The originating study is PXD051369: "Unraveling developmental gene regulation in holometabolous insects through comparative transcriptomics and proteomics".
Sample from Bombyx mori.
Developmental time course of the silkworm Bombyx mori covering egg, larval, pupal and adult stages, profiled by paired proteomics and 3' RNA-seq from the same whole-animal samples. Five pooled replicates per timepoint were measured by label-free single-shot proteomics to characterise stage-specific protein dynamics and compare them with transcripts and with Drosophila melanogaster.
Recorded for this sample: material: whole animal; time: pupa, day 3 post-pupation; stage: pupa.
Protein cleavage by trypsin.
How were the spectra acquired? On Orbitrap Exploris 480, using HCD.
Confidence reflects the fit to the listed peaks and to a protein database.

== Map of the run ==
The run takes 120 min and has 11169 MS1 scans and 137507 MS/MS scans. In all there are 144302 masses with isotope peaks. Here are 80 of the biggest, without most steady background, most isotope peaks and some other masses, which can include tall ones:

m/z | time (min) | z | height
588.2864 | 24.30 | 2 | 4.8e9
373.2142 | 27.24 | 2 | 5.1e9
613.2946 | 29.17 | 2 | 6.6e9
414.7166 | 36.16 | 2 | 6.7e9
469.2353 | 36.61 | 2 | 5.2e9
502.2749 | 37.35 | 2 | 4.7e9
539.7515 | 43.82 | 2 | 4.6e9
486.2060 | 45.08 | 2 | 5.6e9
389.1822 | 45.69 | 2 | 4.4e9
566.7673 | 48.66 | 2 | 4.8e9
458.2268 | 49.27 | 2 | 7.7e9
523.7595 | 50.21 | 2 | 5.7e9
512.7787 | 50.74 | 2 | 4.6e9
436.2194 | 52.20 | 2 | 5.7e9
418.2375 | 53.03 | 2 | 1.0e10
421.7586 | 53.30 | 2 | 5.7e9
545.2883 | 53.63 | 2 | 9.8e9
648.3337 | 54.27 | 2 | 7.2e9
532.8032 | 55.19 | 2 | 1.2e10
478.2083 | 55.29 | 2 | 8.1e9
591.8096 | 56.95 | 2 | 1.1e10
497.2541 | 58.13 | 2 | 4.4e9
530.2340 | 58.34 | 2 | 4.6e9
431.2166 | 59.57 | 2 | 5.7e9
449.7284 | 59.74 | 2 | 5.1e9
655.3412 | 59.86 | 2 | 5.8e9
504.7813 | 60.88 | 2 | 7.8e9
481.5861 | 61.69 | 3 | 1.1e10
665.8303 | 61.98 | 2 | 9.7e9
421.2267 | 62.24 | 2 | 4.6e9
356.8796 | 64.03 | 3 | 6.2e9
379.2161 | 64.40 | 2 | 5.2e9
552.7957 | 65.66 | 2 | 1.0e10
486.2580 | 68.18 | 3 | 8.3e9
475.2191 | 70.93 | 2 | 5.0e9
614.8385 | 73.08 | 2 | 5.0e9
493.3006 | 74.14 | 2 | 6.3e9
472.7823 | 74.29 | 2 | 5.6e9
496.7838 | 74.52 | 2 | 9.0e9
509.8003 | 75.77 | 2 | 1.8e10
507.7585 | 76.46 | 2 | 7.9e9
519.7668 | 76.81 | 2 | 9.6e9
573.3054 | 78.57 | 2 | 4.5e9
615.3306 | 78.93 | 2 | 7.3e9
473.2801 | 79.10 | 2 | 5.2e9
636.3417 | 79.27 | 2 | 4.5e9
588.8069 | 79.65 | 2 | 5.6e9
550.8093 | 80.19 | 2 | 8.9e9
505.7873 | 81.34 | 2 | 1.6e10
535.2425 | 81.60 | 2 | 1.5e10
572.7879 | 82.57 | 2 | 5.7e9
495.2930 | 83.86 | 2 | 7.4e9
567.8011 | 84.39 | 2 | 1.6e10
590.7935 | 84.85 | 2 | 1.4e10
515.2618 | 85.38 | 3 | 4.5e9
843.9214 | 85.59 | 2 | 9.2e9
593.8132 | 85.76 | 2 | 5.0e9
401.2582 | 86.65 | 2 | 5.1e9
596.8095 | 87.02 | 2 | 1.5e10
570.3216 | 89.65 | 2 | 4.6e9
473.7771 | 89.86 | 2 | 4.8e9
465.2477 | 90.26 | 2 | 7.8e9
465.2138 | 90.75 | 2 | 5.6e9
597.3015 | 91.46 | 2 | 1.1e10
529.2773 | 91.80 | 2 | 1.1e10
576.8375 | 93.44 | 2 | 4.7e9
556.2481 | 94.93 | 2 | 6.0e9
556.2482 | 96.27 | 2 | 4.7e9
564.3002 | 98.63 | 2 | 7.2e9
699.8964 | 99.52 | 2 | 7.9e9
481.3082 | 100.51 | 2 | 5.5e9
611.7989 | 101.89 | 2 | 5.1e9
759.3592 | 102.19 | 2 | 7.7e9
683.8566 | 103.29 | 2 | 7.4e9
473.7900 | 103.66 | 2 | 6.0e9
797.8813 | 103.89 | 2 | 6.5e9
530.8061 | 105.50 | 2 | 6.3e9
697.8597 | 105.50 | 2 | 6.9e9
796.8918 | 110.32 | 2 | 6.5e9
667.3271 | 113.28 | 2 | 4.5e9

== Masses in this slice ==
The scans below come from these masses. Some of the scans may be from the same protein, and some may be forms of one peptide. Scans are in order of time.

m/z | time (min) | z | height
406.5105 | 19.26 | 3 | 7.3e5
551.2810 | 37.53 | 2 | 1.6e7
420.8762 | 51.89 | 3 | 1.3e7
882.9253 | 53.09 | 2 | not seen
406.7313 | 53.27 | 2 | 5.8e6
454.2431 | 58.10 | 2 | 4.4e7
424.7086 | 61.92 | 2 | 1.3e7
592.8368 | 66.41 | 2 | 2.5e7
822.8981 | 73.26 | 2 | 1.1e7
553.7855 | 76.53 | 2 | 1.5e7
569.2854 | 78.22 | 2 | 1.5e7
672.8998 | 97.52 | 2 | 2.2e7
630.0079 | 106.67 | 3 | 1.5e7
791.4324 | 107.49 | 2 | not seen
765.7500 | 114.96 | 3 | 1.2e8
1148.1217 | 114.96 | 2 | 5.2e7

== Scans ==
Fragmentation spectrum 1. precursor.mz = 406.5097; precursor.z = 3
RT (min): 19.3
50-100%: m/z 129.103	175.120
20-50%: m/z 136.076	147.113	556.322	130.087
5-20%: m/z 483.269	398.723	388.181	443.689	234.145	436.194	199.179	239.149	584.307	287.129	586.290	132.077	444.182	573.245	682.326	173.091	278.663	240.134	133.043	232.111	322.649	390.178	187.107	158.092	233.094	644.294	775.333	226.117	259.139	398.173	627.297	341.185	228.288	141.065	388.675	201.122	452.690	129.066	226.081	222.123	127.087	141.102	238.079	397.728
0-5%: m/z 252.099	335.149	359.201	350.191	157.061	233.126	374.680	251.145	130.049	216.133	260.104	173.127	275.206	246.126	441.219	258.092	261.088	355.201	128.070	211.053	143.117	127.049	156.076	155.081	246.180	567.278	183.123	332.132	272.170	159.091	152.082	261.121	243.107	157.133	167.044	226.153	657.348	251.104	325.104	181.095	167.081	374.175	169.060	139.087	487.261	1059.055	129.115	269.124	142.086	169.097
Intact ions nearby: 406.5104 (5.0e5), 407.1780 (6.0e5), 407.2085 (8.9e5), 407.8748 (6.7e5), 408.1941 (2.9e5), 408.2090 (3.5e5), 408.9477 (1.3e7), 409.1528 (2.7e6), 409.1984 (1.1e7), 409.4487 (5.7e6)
Candidate: NQAEMAHTC(cam)R (0.99)
From: PH domain-containing protein (A0A8R2AHX6)
Explained peaks:
  175.120 y(1)
  443.689 y(7)-H2O(2+)
  436.194 y(3)
  287.129 y(4)(2+)
  444.182 y(7)-NH3(2+)
  573.245 y(4)
  133.043 Imm-C(cam)
  322.649 y(5)(2+)
  158.092 y(1)-NH3
  644.294 y(5)
  775.333 y(6)
  452.690 y(7)(2+)
  226.081 b(2)-NH3
  335.149 y(2)
  243.107 b(2)
  129.115 Imm-R

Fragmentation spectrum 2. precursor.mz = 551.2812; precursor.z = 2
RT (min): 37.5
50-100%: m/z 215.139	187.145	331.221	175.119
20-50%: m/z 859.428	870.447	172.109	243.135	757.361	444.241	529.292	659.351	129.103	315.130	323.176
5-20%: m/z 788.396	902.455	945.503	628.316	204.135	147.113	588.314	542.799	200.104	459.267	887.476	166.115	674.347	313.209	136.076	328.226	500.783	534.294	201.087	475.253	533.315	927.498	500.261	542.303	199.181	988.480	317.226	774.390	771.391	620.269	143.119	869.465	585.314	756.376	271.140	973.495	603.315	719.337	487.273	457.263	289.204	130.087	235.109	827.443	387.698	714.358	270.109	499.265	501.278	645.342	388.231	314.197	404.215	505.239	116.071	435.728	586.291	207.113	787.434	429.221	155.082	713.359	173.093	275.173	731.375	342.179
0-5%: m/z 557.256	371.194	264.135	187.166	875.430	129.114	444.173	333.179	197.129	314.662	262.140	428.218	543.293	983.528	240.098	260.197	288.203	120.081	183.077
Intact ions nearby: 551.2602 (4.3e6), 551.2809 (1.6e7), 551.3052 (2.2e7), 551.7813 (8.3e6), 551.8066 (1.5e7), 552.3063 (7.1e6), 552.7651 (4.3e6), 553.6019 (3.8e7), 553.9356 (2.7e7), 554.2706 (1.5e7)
Candidate: LEAEAEAAAAR (0.99)
From: PH domain-containing protein (A0A8R2AHX6)
Explained peaks:
  215.139 a(2)
  175.119 y(1)
  859.428 y(9)
  243.135 b(2)
  659.351 y(7)
  788.396 y(8)
  588.314 y(6)
  459.267 y(5)
  988.480 y(10)
  388.231 y(4)
  129.114 Imm-R
Likely co-fragmented peptide: VGNLVDSNER, 2+, precursor 551.78. Ions: b(3) 271.140, y(4) 505.239, y(5) 620.269, y(6) 719.337

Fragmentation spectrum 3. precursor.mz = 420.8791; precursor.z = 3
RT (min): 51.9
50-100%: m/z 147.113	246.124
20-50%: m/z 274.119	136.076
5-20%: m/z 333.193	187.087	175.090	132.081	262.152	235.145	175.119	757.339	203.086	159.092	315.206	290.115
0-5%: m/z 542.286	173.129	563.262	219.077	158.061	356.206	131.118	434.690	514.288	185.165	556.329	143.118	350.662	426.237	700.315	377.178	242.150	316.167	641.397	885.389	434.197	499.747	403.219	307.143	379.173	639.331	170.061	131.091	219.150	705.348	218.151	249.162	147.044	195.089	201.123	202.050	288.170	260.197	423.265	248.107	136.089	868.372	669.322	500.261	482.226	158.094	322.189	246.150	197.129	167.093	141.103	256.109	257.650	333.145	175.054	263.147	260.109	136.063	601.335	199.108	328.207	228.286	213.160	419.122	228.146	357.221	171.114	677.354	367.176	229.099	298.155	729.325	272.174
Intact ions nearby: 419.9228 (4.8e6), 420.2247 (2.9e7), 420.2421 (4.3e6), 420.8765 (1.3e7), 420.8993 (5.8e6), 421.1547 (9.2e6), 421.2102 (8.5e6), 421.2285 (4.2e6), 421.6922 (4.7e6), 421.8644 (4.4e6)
Candidate: YVLQGHWDSR (0.90)
From: PH domain-containing protein (A0A8R2AHX6)
Explained peaks:
  136.076 Imm-Y
  262.152 y(2)
  235.145 a(2)
  175.119 y(1)
  757.339 y(6)
  159.092 Imm-W
  563.262 y(4)
  434.690 y(7)-NH3(2+)
  350.662 y(5)(2+)
  700.315 y(5)
  377.178 y(3)
  885.389 y(7)
  434.197 y(7)-H2O(2+)
  499.747 y(8)(2+)
  379.173 y(6)(2+)
  868.372 y(7)-NH3
  158.094 y(1)-NH3

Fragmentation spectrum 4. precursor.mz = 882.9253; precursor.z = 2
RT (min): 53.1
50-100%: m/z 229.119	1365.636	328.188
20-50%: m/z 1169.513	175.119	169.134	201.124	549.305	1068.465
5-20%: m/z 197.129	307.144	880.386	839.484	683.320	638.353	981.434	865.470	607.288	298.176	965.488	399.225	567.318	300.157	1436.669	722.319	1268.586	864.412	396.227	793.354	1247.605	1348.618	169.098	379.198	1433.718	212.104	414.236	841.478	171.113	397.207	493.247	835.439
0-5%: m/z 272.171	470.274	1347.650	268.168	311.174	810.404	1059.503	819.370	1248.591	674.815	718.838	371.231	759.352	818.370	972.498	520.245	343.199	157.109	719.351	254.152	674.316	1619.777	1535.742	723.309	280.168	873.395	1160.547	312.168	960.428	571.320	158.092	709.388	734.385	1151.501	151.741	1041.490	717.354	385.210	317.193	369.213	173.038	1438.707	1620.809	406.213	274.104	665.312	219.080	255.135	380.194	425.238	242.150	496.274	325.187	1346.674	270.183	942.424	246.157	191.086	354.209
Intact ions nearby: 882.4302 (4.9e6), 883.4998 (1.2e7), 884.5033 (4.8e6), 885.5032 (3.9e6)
Candidate: VEVAPVTSTSADNSVC(cam)K with an M+1 precursor (0.90)
From: PH domain-containing protein (A0A8R2AHX6)
Explained peaks:
  229.119 b(2)
  1365.636 y(13)
  328.188 b(3)
  1169.513 y(11)
  169.134 int(PV-CO)
  201.124 a(2)
  1068.465 y(10)
  197.129 int(PV)
  307.144 y(2)
  880.386 y(8)
  683.320 y(13)(2+)
  981.434 y(9)
  607.288 y(5)
  298.176 int(PVT)
  399.225 b(4)
  300.157 int(EVA)
  1436.669 y(14)
  722.319 y(6)
  1268.586 y(12)
  793.354 y(7)
  1348.618 y(13)-NH3
  169.098 int(AP)
  171.113 int(VA)
  397.207 int(EVAP)
  493.247 y(4)
  268.168 int(VAP)
  674.815 y(13)-H2O(2+) M+1
  718.838 y(14)(2+)
  371.231 a(4)
  674.316 y(13)-H2O(2+)
  1535.742 y(15)
  280.168 int(PVT-H2O)
  1151.501 y(11)-H2O
  385.210 int(PVTS)
  369.213 int(APVT)
  406.213 y(3)
  274.104 int(SAD)
  496.274 b(5)

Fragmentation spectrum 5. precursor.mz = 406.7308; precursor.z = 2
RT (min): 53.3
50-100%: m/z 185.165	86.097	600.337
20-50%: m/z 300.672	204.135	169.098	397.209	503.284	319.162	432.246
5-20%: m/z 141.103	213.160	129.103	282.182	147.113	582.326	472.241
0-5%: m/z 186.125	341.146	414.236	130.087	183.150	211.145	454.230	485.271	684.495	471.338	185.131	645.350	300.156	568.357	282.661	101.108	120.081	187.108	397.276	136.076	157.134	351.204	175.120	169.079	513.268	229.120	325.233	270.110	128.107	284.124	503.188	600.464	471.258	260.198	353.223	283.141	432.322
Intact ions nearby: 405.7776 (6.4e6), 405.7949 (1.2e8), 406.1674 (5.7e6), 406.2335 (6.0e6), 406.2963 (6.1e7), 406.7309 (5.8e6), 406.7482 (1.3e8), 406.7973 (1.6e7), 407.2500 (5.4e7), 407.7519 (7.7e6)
Candidate: KSTVSYK (0.25); or something else (0.75)
From: FACT complex subunit (A0A8R1WE03), if the peptide is right
Explained peaks:
  397.209 y(3)
  503.284 b(5)
  129.103 y(1)-H2O
  147.113 y(1)
  130.087 y(1)-NH3
  485.271 b(5)-H2O
  300.156 b(3)-NH3
  101.108 a(1)
  136.076 Imm-Y

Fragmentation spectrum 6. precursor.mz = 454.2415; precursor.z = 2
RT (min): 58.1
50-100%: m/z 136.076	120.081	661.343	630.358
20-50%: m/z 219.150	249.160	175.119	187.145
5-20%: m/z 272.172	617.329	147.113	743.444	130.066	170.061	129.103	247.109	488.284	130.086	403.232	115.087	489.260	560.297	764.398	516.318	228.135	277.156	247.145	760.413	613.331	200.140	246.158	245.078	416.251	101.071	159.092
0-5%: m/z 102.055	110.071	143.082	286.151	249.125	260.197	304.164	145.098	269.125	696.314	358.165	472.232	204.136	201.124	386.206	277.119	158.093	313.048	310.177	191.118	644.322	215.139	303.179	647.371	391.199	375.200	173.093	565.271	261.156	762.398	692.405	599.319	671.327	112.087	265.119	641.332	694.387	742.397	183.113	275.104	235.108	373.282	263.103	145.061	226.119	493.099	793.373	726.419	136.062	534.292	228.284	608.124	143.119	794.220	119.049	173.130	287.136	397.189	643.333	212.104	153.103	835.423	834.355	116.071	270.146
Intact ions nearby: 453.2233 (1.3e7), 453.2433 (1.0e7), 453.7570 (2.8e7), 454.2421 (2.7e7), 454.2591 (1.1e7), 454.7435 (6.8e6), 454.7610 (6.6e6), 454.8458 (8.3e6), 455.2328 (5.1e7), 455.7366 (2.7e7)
Candidate: FVTAWQR (0.99)
From: PH domain-containing protein (A0A8R2AHX6)
Explained peaks:
  120.081 Imm-F
  661.343 y(5)
  219.150 a(2)
  175.119 y(1)
  489.260 y(3)
  560.297 y(4)
  247.145 b(2)
  760.413 y(6)
  101.071 Imm-Q
  159.092 Imm-W
  286.151 y(2)-NH3
  472.232 y(3)-NH3
  158.093 y(1)-NH3
  644.322 y(5)-NH3
  303.179 y(2)
  112.087 Imm-R-NH3
  742.397 y(6)-H2O
  643.333 y(5)-H2O

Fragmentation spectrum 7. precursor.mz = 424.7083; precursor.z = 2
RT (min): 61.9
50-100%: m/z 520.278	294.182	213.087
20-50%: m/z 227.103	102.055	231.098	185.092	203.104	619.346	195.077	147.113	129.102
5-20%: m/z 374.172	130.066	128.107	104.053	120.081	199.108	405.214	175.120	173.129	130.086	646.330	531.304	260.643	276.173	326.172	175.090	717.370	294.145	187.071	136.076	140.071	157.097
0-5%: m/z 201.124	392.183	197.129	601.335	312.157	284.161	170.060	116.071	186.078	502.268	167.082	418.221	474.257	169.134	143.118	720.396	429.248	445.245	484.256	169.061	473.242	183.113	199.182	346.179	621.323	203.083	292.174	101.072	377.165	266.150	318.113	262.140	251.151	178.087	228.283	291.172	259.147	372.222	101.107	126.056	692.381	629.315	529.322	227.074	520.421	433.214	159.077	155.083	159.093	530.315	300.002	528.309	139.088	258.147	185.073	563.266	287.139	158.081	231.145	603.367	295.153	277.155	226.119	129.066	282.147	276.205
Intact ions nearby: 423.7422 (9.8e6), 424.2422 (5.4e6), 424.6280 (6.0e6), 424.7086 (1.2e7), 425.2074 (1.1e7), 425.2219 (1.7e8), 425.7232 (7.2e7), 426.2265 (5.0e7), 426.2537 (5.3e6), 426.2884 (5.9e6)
Candidate: MADLGWR (0.90)
From: PH domain-containing protein (A0A8R2AHX6)
Explained peaks:
  104.053 Imm-M
  175.120 y(1)
  646.330 y(5)
  531.304 y(4)
  175.090 a(2)
  717.370 y(6)
  418.221 y(3)
  203.083 b(2)
  318.113 b(3)
  159.093 Imm-W
  185.073 b(2)-H2O

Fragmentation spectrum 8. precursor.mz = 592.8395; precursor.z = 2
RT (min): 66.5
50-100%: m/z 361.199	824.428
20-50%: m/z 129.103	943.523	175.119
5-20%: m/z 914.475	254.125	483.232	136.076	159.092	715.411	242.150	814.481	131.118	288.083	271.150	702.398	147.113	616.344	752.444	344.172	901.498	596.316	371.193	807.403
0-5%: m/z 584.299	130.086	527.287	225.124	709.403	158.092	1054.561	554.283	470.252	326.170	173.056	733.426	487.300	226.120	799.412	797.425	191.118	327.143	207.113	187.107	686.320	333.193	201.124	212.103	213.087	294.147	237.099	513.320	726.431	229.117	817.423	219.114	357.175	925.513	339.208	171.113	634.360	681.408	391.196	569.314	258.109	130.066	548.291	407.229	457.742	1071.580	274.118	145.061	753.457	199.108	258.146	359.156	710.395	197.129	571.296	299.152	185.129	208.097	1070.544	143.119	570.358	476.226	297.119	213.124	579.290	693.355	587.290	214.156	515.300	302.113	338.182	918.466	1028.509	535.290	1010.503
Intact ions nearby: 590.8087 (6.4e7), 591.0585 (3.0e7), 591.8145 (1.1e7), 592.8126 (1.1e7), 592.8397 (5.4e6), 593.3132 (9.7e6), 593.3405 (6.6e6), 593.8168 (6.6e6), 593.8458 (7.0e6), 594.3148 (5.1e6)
Candidate: LQEVVEQLAR (0.90)
From: PH domain-containing protein (A0A8R2AHX6)
Explained peaks:
  943.523 y(8)
  175.119 y(1)
  715.411 y(6)
  242.150 b(2)
  814.481 y(7)
  616.344 y(5)
  371.193 b(3)
  527.287 y(9)-H2O(2+)
  225.124 b(2)-NH3
  158.092 y(1)-NH3
  1054.561 y(9)-NH3
  487.300 y(4)
  357.175 int(QEV)
  925.513 y(8)-H2O
  1071.580 y(9)
  214.156 a(2)

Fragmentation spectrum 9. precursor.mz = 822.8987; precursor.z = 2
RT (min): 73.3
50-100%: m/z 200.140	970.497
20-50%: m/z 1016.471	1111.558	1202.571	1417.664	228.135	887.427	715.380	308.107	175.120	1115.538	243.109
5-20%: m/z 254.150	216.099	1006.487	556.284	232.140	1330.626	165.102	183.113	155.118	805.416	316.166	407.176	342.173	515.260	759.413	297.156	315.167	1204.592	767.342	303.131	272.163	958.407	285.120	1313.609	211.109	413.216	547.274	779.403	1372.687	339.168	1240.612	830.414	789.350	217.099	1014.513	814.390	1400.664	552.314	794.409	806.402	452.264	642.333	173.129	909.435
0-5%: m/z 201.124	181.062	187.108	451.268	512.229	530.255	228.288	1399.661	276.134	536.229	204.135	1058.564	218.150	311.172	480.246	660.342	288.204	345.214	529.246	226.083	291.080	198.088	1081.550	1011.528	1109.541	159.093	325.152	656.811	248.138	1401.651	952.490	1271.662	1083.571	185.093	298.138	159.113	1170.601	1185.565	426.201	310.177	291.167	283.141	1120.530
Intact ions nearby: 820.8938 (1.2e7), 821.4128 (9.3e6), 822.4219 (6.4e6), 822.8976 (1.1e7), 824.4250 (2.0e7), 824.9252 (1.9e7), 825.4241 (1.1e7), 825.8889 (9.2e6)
Candidate: NISQSVEGDYTYLR (0.99)
From: FACT complex subunit (A0A8R1WE03)
Explained peaks:
  200.140 a(2)
  1016.471 y(8)
  1202.571 y(10)
  1417.664 y(12)
  228.135 b(2)
  887.427 y(7)
  715.380 y(5)
  175.120 y(1)
  1115.538 y(9)
  216.099 int(SQ)
  1330.626 y(11)
  183.113 int(IS-H2O)
  297.156 b(3)-H2O
  315.167 b(3)
  303.131 int(SQS)
  285.120 int(SQS-H2O)
  1313.609 y(11)-NH3
  211.109 b(2)-NH3
  830.414 y(6)
  814.390 p-NH3(2+)
  1400.664 y(12)-H2O M+1
  552.314 y(4)
  173.129 int(IS-CO)
  201.124 int(IS)
  187.108 int(SV)
  451.268 y(3)
  530.255 b(5)
  1399.661 y(12)-H2O
  288.204 y(2)
  198.088 int(SQ-H2O)
  656.811 y(11)-H2O(2+)
  298.138 b(3)-NH3
  159.113 int(SV-CO)
  426.201 b(4)-NH3
Likely co-fragmented peptide: FC(cam)VEPPC(cam)GQLNPTK, 2+, precursor 823.89. Ions: b(2) 308.107, y(3) 345.214, b(3) 407.176, y(9) 1014.513, y(10) 1111.558

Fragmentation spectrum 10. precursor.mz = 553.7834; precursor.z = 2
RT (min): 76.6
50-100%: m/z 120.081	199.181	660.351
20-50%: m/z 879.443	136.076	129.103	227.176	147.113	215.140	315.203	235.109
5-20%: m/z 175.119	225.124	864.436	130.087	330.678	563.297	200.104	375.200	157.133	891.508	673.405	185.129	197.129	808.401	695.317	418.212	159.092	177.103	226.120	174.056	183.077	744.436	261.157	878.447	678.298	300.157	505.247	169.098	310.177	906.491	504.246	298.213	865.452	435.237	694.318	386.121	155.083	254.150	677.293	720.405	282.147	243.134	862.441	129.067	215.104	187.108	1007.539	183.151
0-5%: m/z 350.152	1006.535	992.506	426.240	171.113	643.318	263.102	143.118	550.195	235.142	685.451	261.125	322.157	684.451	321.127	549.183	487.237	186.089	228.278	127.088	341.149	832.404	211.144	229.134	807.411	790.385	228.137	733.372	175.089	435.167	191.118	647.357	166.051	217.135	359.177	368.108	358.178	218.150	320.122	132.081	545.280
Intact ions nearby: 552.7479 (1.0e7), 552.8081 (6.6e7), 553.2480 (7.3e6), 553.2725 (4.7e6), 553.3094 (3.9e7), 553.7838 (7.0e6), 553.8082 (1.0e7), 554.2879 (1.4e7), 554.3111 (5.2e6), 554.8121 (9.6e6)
Candidate: ELGFPGAPYR (0.98)
From: FACT complex subunit (A0A8R1WE03)
Explained peaks:
  120.081 Imm-F
  660.351 y(6)
  136.076 Imm-Y
  215.140 a(2)
  175.119 y(1)
  225.124 b(2)-H2O
  864.436 y(8)
  330.678 y(6)(2+)
  563.297 y(5)
  418.212 y(3)-NH3
  226.120 int(PGA)
  300.157 b(3)
  435.237 y(3)
  282.147 y(5)(2+)
  243.134 b(2)
  643.318 y(6)-NH3
  807.411 y(7)
  790.385 y(7)-NH3
  545.280 p-NH3(2+)

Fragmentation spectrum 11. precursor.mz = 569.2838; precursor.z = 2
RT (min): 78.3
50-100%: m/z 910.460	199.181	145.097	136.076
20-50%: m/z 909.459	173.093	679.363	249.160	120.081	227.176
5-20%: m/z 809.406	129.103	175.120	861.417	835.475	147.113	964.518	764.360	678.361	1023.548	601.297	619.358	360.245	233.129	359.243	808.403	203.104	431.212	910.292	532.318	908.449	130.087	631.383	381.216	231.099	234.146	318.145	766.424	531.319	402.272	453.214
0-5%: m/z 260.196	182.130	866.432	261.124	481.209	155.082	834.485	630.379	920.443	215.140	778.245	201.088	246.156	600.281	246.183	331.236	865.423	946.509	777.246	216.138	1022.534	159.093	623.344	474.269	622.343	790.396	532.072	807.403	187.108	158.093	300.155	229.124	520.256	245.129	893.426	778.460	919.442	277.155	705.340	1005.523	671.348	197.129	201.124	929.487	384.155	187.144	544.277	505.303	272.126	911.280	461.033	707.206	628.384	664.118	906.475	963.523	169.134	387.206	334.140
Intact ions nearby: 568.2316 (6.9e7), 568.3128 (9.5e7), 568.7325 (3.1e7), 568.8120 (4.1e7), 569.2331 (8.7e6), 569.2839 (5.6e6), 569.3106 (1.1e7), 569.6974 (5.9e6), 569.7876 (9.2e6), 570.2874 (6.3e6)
Candidate: YLPYGYFSK (0.99)
From: PH domain-containing protein (A0A8R2AHX6)
Explained peaks:
  136.076 Imm-Y
  249.160 a(2)
  120.081 Imm-F
  129.103 y(1)-H2O
  861.417 y(7)
  147.113 y(1)
  764.360 y(6)
  601.297 y(5)
  431.212 y(7)(2+)
  130.087 y(1)-NH3
  381.216 y(3)
  234.146 y(2)
  216.138 y(2)-H2O
  277.155 b(2)
  544.277 y(4)
Likely co-fragmented peptide: IITEGFDIAR, 2+, precursor 567.81. Ions: y(1) 175.120, b(2) 227.176, y(2) 246.156, y(3) 359.243, y(4) 474.269, y(6) 678.361, y(7) 807.403, y(8) 908.449

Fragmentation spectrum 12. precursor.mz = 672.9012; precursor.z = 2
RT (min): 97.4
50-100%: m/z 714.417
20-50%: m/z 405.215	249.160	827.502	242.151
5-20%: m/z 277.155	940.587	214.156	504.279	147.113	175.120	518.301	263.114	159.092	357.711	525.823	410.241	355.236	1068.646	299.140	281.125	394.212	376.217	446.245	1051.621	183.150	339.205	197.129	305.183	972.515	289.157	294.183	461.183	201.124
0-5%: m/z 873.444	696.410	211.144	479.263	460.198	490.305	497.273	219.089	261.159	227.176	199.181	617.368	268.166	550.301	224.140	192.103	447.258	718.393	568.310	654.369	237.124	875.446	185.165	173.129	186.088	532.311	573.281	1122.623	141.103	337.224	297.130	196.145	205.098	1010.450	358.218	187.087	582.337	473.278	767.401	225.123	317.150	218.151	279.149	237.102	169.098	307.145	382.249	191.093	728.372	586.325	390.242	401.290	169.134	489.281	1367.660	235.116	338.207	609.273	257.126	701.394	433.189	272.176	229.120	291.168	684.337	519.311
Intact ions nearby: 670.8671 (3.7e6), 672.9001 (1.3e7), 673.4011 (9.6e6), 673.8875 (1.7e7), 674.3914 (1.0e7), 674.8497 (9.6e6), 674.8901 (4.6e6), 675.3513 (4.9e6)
Candidate: YLQIIPLGAASAK (0.99)
From: PH domain-containing protein (A0A8R2AHX6)
Explained peaks:
  714.417 y(8)
  405.215 b(3)
  249.160 a(2)
  827.502 y(9)
  242.151 int(LQ)
  277.155 b(2)
  940.587 y(10)
  214.156 int(LQ-CO)
  504.279 y(6)
  147.113 y(1)
  518.301 b(4)
  357.711 y(8)(2+)
  525.823 y(11)-H2O(2+)
  410.241 int(PLGAA)
  355.236 int(LQI)
  1068.646 y(11)
  376.217 y(4)
  1051.621 y(11)-NH3
  183.150 int(IP-CO)
  339.205 int(PLGA)
  305.183 y(3)
  201.124 y(2)-NH3
  696.410 y(8)-H2O
  211.144 int(IP)
  490.305 a(4)
  497.273 int(PLGAAS)
  227.176 int(II)
  199.181 int(II-CO)
  617.368 y(7)
  268.166 int(PLG)
  447.258 y(5)
  218.151 y(2)

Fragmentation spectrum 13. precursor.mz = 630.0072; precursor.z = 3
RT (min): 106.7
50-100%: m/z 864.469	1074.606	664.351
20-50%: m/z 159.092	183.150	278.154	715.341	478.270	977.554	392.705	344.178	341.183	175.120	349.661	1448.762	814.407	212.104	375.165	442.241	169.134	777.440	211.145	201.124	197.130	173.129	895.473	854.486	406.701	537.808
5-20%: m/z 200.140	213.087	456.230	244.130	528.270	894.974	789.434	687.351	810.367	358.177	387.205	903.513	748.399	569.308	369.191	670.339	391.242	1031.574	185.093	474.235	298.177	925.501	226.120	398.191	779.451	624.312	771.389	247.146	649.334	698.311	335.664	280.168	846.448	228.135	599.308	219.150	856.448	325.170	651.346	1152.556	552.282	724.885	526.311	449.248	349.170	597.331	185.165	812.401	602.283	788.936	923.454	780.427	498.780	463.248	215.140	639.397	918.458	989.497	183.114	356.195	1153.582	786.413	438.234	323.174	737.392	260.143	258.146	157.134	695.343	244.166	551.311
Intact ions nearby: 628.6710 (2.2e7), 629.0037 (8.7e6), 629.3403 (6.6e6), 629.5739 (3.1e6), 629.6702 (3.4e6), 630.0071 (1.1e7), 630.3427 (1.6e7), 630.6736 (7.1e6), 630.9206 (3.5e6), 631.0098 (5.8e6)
Candidate: VPDKPNYPLSLWSIMK (0.99)
From: PH domain-containing protein (A0A8R2AHX6)
Explained peaks:
  864.469 y(7)
  1074.606 y(9)
  664.351 y(5)
  159.092 Imm-W
  278.154 y(2)
  715.341 int(PDKPNY)
  478.270 y(4)
  977.554 y(8)
  341.183 int(PDK)
  1448.762 y(12)
  814.407 b(7)
  375.165 int(PNY)
  169.134 a(2)
  777.440 y(6)
  197.130 b(2)
  895.473 y(15)(2+) M+1
  537.808 y(9)(2+)
  456.230 b(8)(2+)
  894.974 y(15)(2+)
  387.205 int(SLW)
  369.191 int(SLW-H2O)
  391.242 y(3)
  474.235 int(SLWS)
  298.177 int(PLS)
  280.168 int(PLS-H2O)
  846.448 y(14)(2+)
  651.346 b(6)
  552.282 int(PDKPN)
  724.885 y(12)(2+)
  788.936 y(13)(2+)
  780.427 y(13)-NH3(2+)
  786.413 a(7)
  438.234 int(PDKP)
  260.143 y(2)-H2O

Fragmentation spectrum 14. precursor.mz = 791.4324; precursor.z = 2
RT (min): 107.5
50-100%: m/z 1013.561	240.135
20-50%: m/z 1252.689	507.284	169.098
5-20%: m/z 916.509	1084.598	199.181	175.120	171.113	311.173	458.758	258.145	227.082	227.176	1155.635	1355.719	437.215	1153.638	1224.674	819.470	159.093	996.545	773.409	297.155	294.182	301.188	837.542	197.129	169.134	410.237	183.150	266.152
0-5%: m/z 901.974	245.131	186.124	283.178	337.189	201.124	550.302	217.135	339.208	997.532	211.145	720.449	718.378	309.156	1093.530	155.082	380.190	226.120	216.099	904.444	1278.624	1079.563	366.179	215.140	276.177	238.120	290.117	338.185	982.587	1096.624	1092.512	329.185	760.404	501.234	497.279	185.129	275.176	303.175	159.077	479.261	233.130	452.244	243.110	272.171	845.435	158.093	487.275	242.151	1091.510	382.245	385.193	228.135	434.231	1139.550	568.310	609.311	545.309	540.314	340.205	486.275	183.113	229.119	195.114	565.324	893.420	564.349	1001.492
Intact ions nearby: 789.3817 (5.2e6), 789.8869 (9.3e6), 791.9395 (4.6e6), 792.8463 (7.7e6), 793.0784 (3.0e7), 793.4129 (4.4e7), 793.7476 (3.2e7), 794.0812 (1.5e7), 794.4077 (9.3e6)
Candidate: GLSAPAAPPPLWFTR with an M+1 precursor (0.99)
From: PH domain-containing protein (A0A8R2AHX6)
Explained peaks:
  1013.561 y(8)
  240.135 b(3)-H2O
  1252.689 y(11)
  507.284 y(8)(2+)
  169.098 int(AP)
  916.509 y(7)
  1084.598 y(9)
  175.120 y(1)
  171.113 b(2)
  311.173 b(4)-H2O
  458.758 y(7)(2+)
  258.145 b(3)
  1155.635 y(10)
  159.093 Imm-W
  301.188 a(4)
  183.150 int(PL-CO)
  266.152 int(APP)
  337.189 int(PAAP)
  201.124 int(LS)
  550.302 b(7)-H2O
  211.145 int(PL)
  329.185 b(4)
  159.077 int(SA)
  479.261 b(6)-H2O
  158.093 y(1)-NH3
  568.310 b(7)
  609.311 y(4)
  540.314 a(7)
  183.113 int(LS-H2O)
  195.114 int(PP)

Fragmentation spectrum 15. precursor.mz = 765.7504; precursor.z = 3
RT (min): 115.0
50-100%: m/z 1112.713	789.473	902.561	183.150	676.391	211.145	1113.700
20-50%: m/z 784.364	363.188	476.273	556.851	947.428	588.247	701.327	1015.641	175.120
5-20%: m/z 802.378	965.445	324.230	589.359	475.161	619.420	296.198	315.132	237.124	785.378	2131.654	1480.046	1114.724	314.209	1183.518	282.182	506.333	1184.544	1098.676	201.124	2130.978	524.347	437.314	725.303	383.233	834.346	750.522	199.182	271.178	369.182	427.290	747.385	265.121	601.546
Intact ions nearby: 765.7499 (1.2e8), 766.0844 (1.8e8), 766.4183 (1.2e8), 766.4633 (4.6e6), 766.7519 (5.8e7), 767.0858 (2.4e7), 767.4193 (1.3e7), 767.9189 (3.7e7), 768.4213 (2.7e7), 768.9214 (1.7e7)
Candidate: AGADC(cam)IITYFAPLILSIISEK (0.99)
From: Delta-aminolevulinic acid dehydratase (A0A8R2HR00)
Explained peaks:
  789.473 y(7)
  902.561 y(8)
  183.150 int(PL-CO)
  676.391 y(6)
  211.145 int(PL)
  784.364 b(8)-H2O
  363.188 y(3)
  476.273 y(4)
  556.851 y(10)(2+)
  947.428 b(9)-H2O
  588.247 b(6)
  701.327 b(7)
  1015.641 y(9)
  802.378 b(8)
  965.445 b(9)
  324.230 int(PLI)
  589.359 y(5)
  475.161 b(5)
  296.198 int(ILS-H2O)
  315.132 b(4)
  237.124 int(TY-CO)
  314.209 int(ILS)
  282.182 int(APL)
  201.124 int(LS)
  524.347 int(PLILS)
  437.314 int(PLIL)
  427.290 int(LILS)
  265.121 int(TY)

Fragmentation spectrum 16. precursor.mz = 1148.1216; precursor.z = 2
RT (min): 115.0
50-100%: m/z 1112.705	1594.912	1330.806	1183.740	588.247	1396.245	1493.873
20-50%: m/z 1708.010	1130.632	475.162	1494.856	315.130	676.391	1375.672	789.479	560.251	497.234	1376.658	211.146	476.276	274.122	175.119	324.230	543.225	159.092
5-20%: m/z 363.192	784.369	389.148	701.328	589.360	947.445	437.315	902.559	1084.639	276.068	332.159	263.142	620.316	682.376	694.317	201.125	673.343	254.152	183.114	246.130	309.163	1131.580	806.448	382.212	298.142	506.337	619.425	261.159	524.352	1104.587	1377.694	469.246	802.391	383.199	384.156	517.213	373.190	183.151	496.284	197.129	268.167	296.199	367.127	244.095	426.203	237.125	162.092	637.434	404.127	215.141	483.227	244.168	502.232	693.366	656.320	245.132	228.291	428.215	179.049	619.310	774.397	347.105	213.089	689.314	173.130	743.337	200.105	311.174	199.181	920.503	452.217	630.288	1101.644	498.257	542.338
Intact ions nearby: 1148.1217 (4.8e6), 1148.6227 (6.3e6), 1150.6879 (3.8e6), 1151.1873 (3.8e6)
The same neutral mass as scan 15, at another charge and at about the same time. The peaks in common include that scan's b(7), b(8), y(3), y(4), y(5), y(6), y(7) and y(8).
Candidate: AGADC(cam)IITYFAPLILSIISEK (0.99)
From: Delta-aminolevulinic acid dehydratase (A0A8R2HR00)
Explained peaks:
  1112.705 y(10)
  1594.912 y(14)
  1330.806 y(12)
  1183.740 y(11)
  588.247 b(6)
  1493.873 y(13)
  1708.010 y(15)
  475.162 b(5)
  315.130 b(4)
  676.391 y(6)
  1375.672 b(13)-H2O
  789.479 y(7)
  560.251 a(6)
  211.146 int(PL)
  476.276 y(4)
  274.122 int(C(cam)I)
  324.230 int(PLI)
  363.192 y(3)
  784.369 b(8)-H2O
  701.328 b(7)
  589.360 y(5)
  947.445 b(9)-H2O
  437.315 int(PLIL)
  902.559 y(8)
  276.068 int(DC(cam))
  201.125 int(LS)
  673.343 a(7)
  183.114 int(LS-H2O)
  246.130 int(C(cam)I-CO)
  524.352 int(PLILS)
  802.391 b(8)
  183.151 int(PL-CO)
  197.129 int(IT-H2O)
  244.095 int(GAD)
  637.434 int(PLILSI)
  404.127 int(GADC(cam))
  215.141 int(IT)
  483.227 int(TYFA)
  347.105 int(ADC(cam))
  173.130 int(LS-CO)
  200.105 b(3)

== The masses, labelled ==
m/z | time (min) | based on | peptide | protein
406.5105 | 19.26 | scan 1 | NQAEMAHTC(cam)R | PH domain-containing protein (A0A8R2AHX6)
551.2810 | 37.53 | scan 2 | LEAEAEAAAAR | PH domain-containing protein (A0A8R2AHX6)
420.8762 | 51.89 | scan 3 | YVLQGHWDSR | PH domain-containing protein (A0A8R2AHX6)
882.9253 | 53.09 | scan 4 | VEVAPVTSTSADNSVC(cam)K with an M+1 precursor | PH domain-containing protein (A0A8R2AHX6)
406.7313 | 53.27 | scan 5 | KSTVSYK (only a guess) | FACT complex subunit (A0A8R1WE03), if the peptide is right
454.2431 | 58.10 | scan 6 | FVTAWQR | PH domain-containing protein (A0A8R2AHX6)
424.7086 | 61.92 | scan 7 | MADLGWR | PH domain-containing protein (A0A8R2AHX6)
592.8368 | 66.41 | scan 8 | LQEVVEQLAR | PH domain-containing protein (A0A8R2AHX6)
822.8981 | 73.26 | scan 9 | NISQSVEGDYTYLR | FACT complex subunit (A0A8R1WE03)
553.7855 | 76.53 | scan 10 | ELGFPGAPYR | FACT complex subunit (A0A8R1WE03)
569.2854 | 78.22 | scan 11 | YLPYGYFSK | PH domain-containing protein (A0A8R2AHX6)
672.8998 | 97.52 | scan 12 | YLQIIPLGAASAK | PH domain-containing protein (A0A8R2AHX6)
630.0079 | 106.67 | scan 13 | VPDKPNYPLSLWSIMK | PH domain-containing protein (A0A8R2AHX6)
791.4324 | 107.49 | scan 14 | GLSAPAAPPPLWFTR with an M+1 precursor | PH domain-containing protein (A0A8R2AHX6)
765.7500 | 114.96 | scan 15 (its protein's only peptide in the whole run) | AGADC(cam)IITYFAPLILSIISEK | Delta-aminolevulinic acid dehydratase (A0A8R2HR00) (rests on one peptide)
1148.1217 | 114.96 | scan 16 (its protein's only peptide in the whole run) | AGADC(cam)IITYFAPLILSIISEK | Delta-aminolevulinic acid dehydratase (A0A8R2HR00) (rests on one peptide)

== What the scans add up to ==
- Scans 1, 2, 3, 4, 6, 7, 8, 11, 12, 13 and 14: 11 peptides of PH domain-containing protein (A0A8R2AHX6). These scans cover residues 49-58, 233-242, 380-395, 479-485, 524-536, 587-595, 614-640, 644-650 and 717-742 of its 776 residues.
- Scans 9 and 10: 2 peptides of FACT complex subunit (A0A8R1WE03). These scans cover residues 562-575 and 809-818 of its 1139 residues. Scan 5 may belong here too.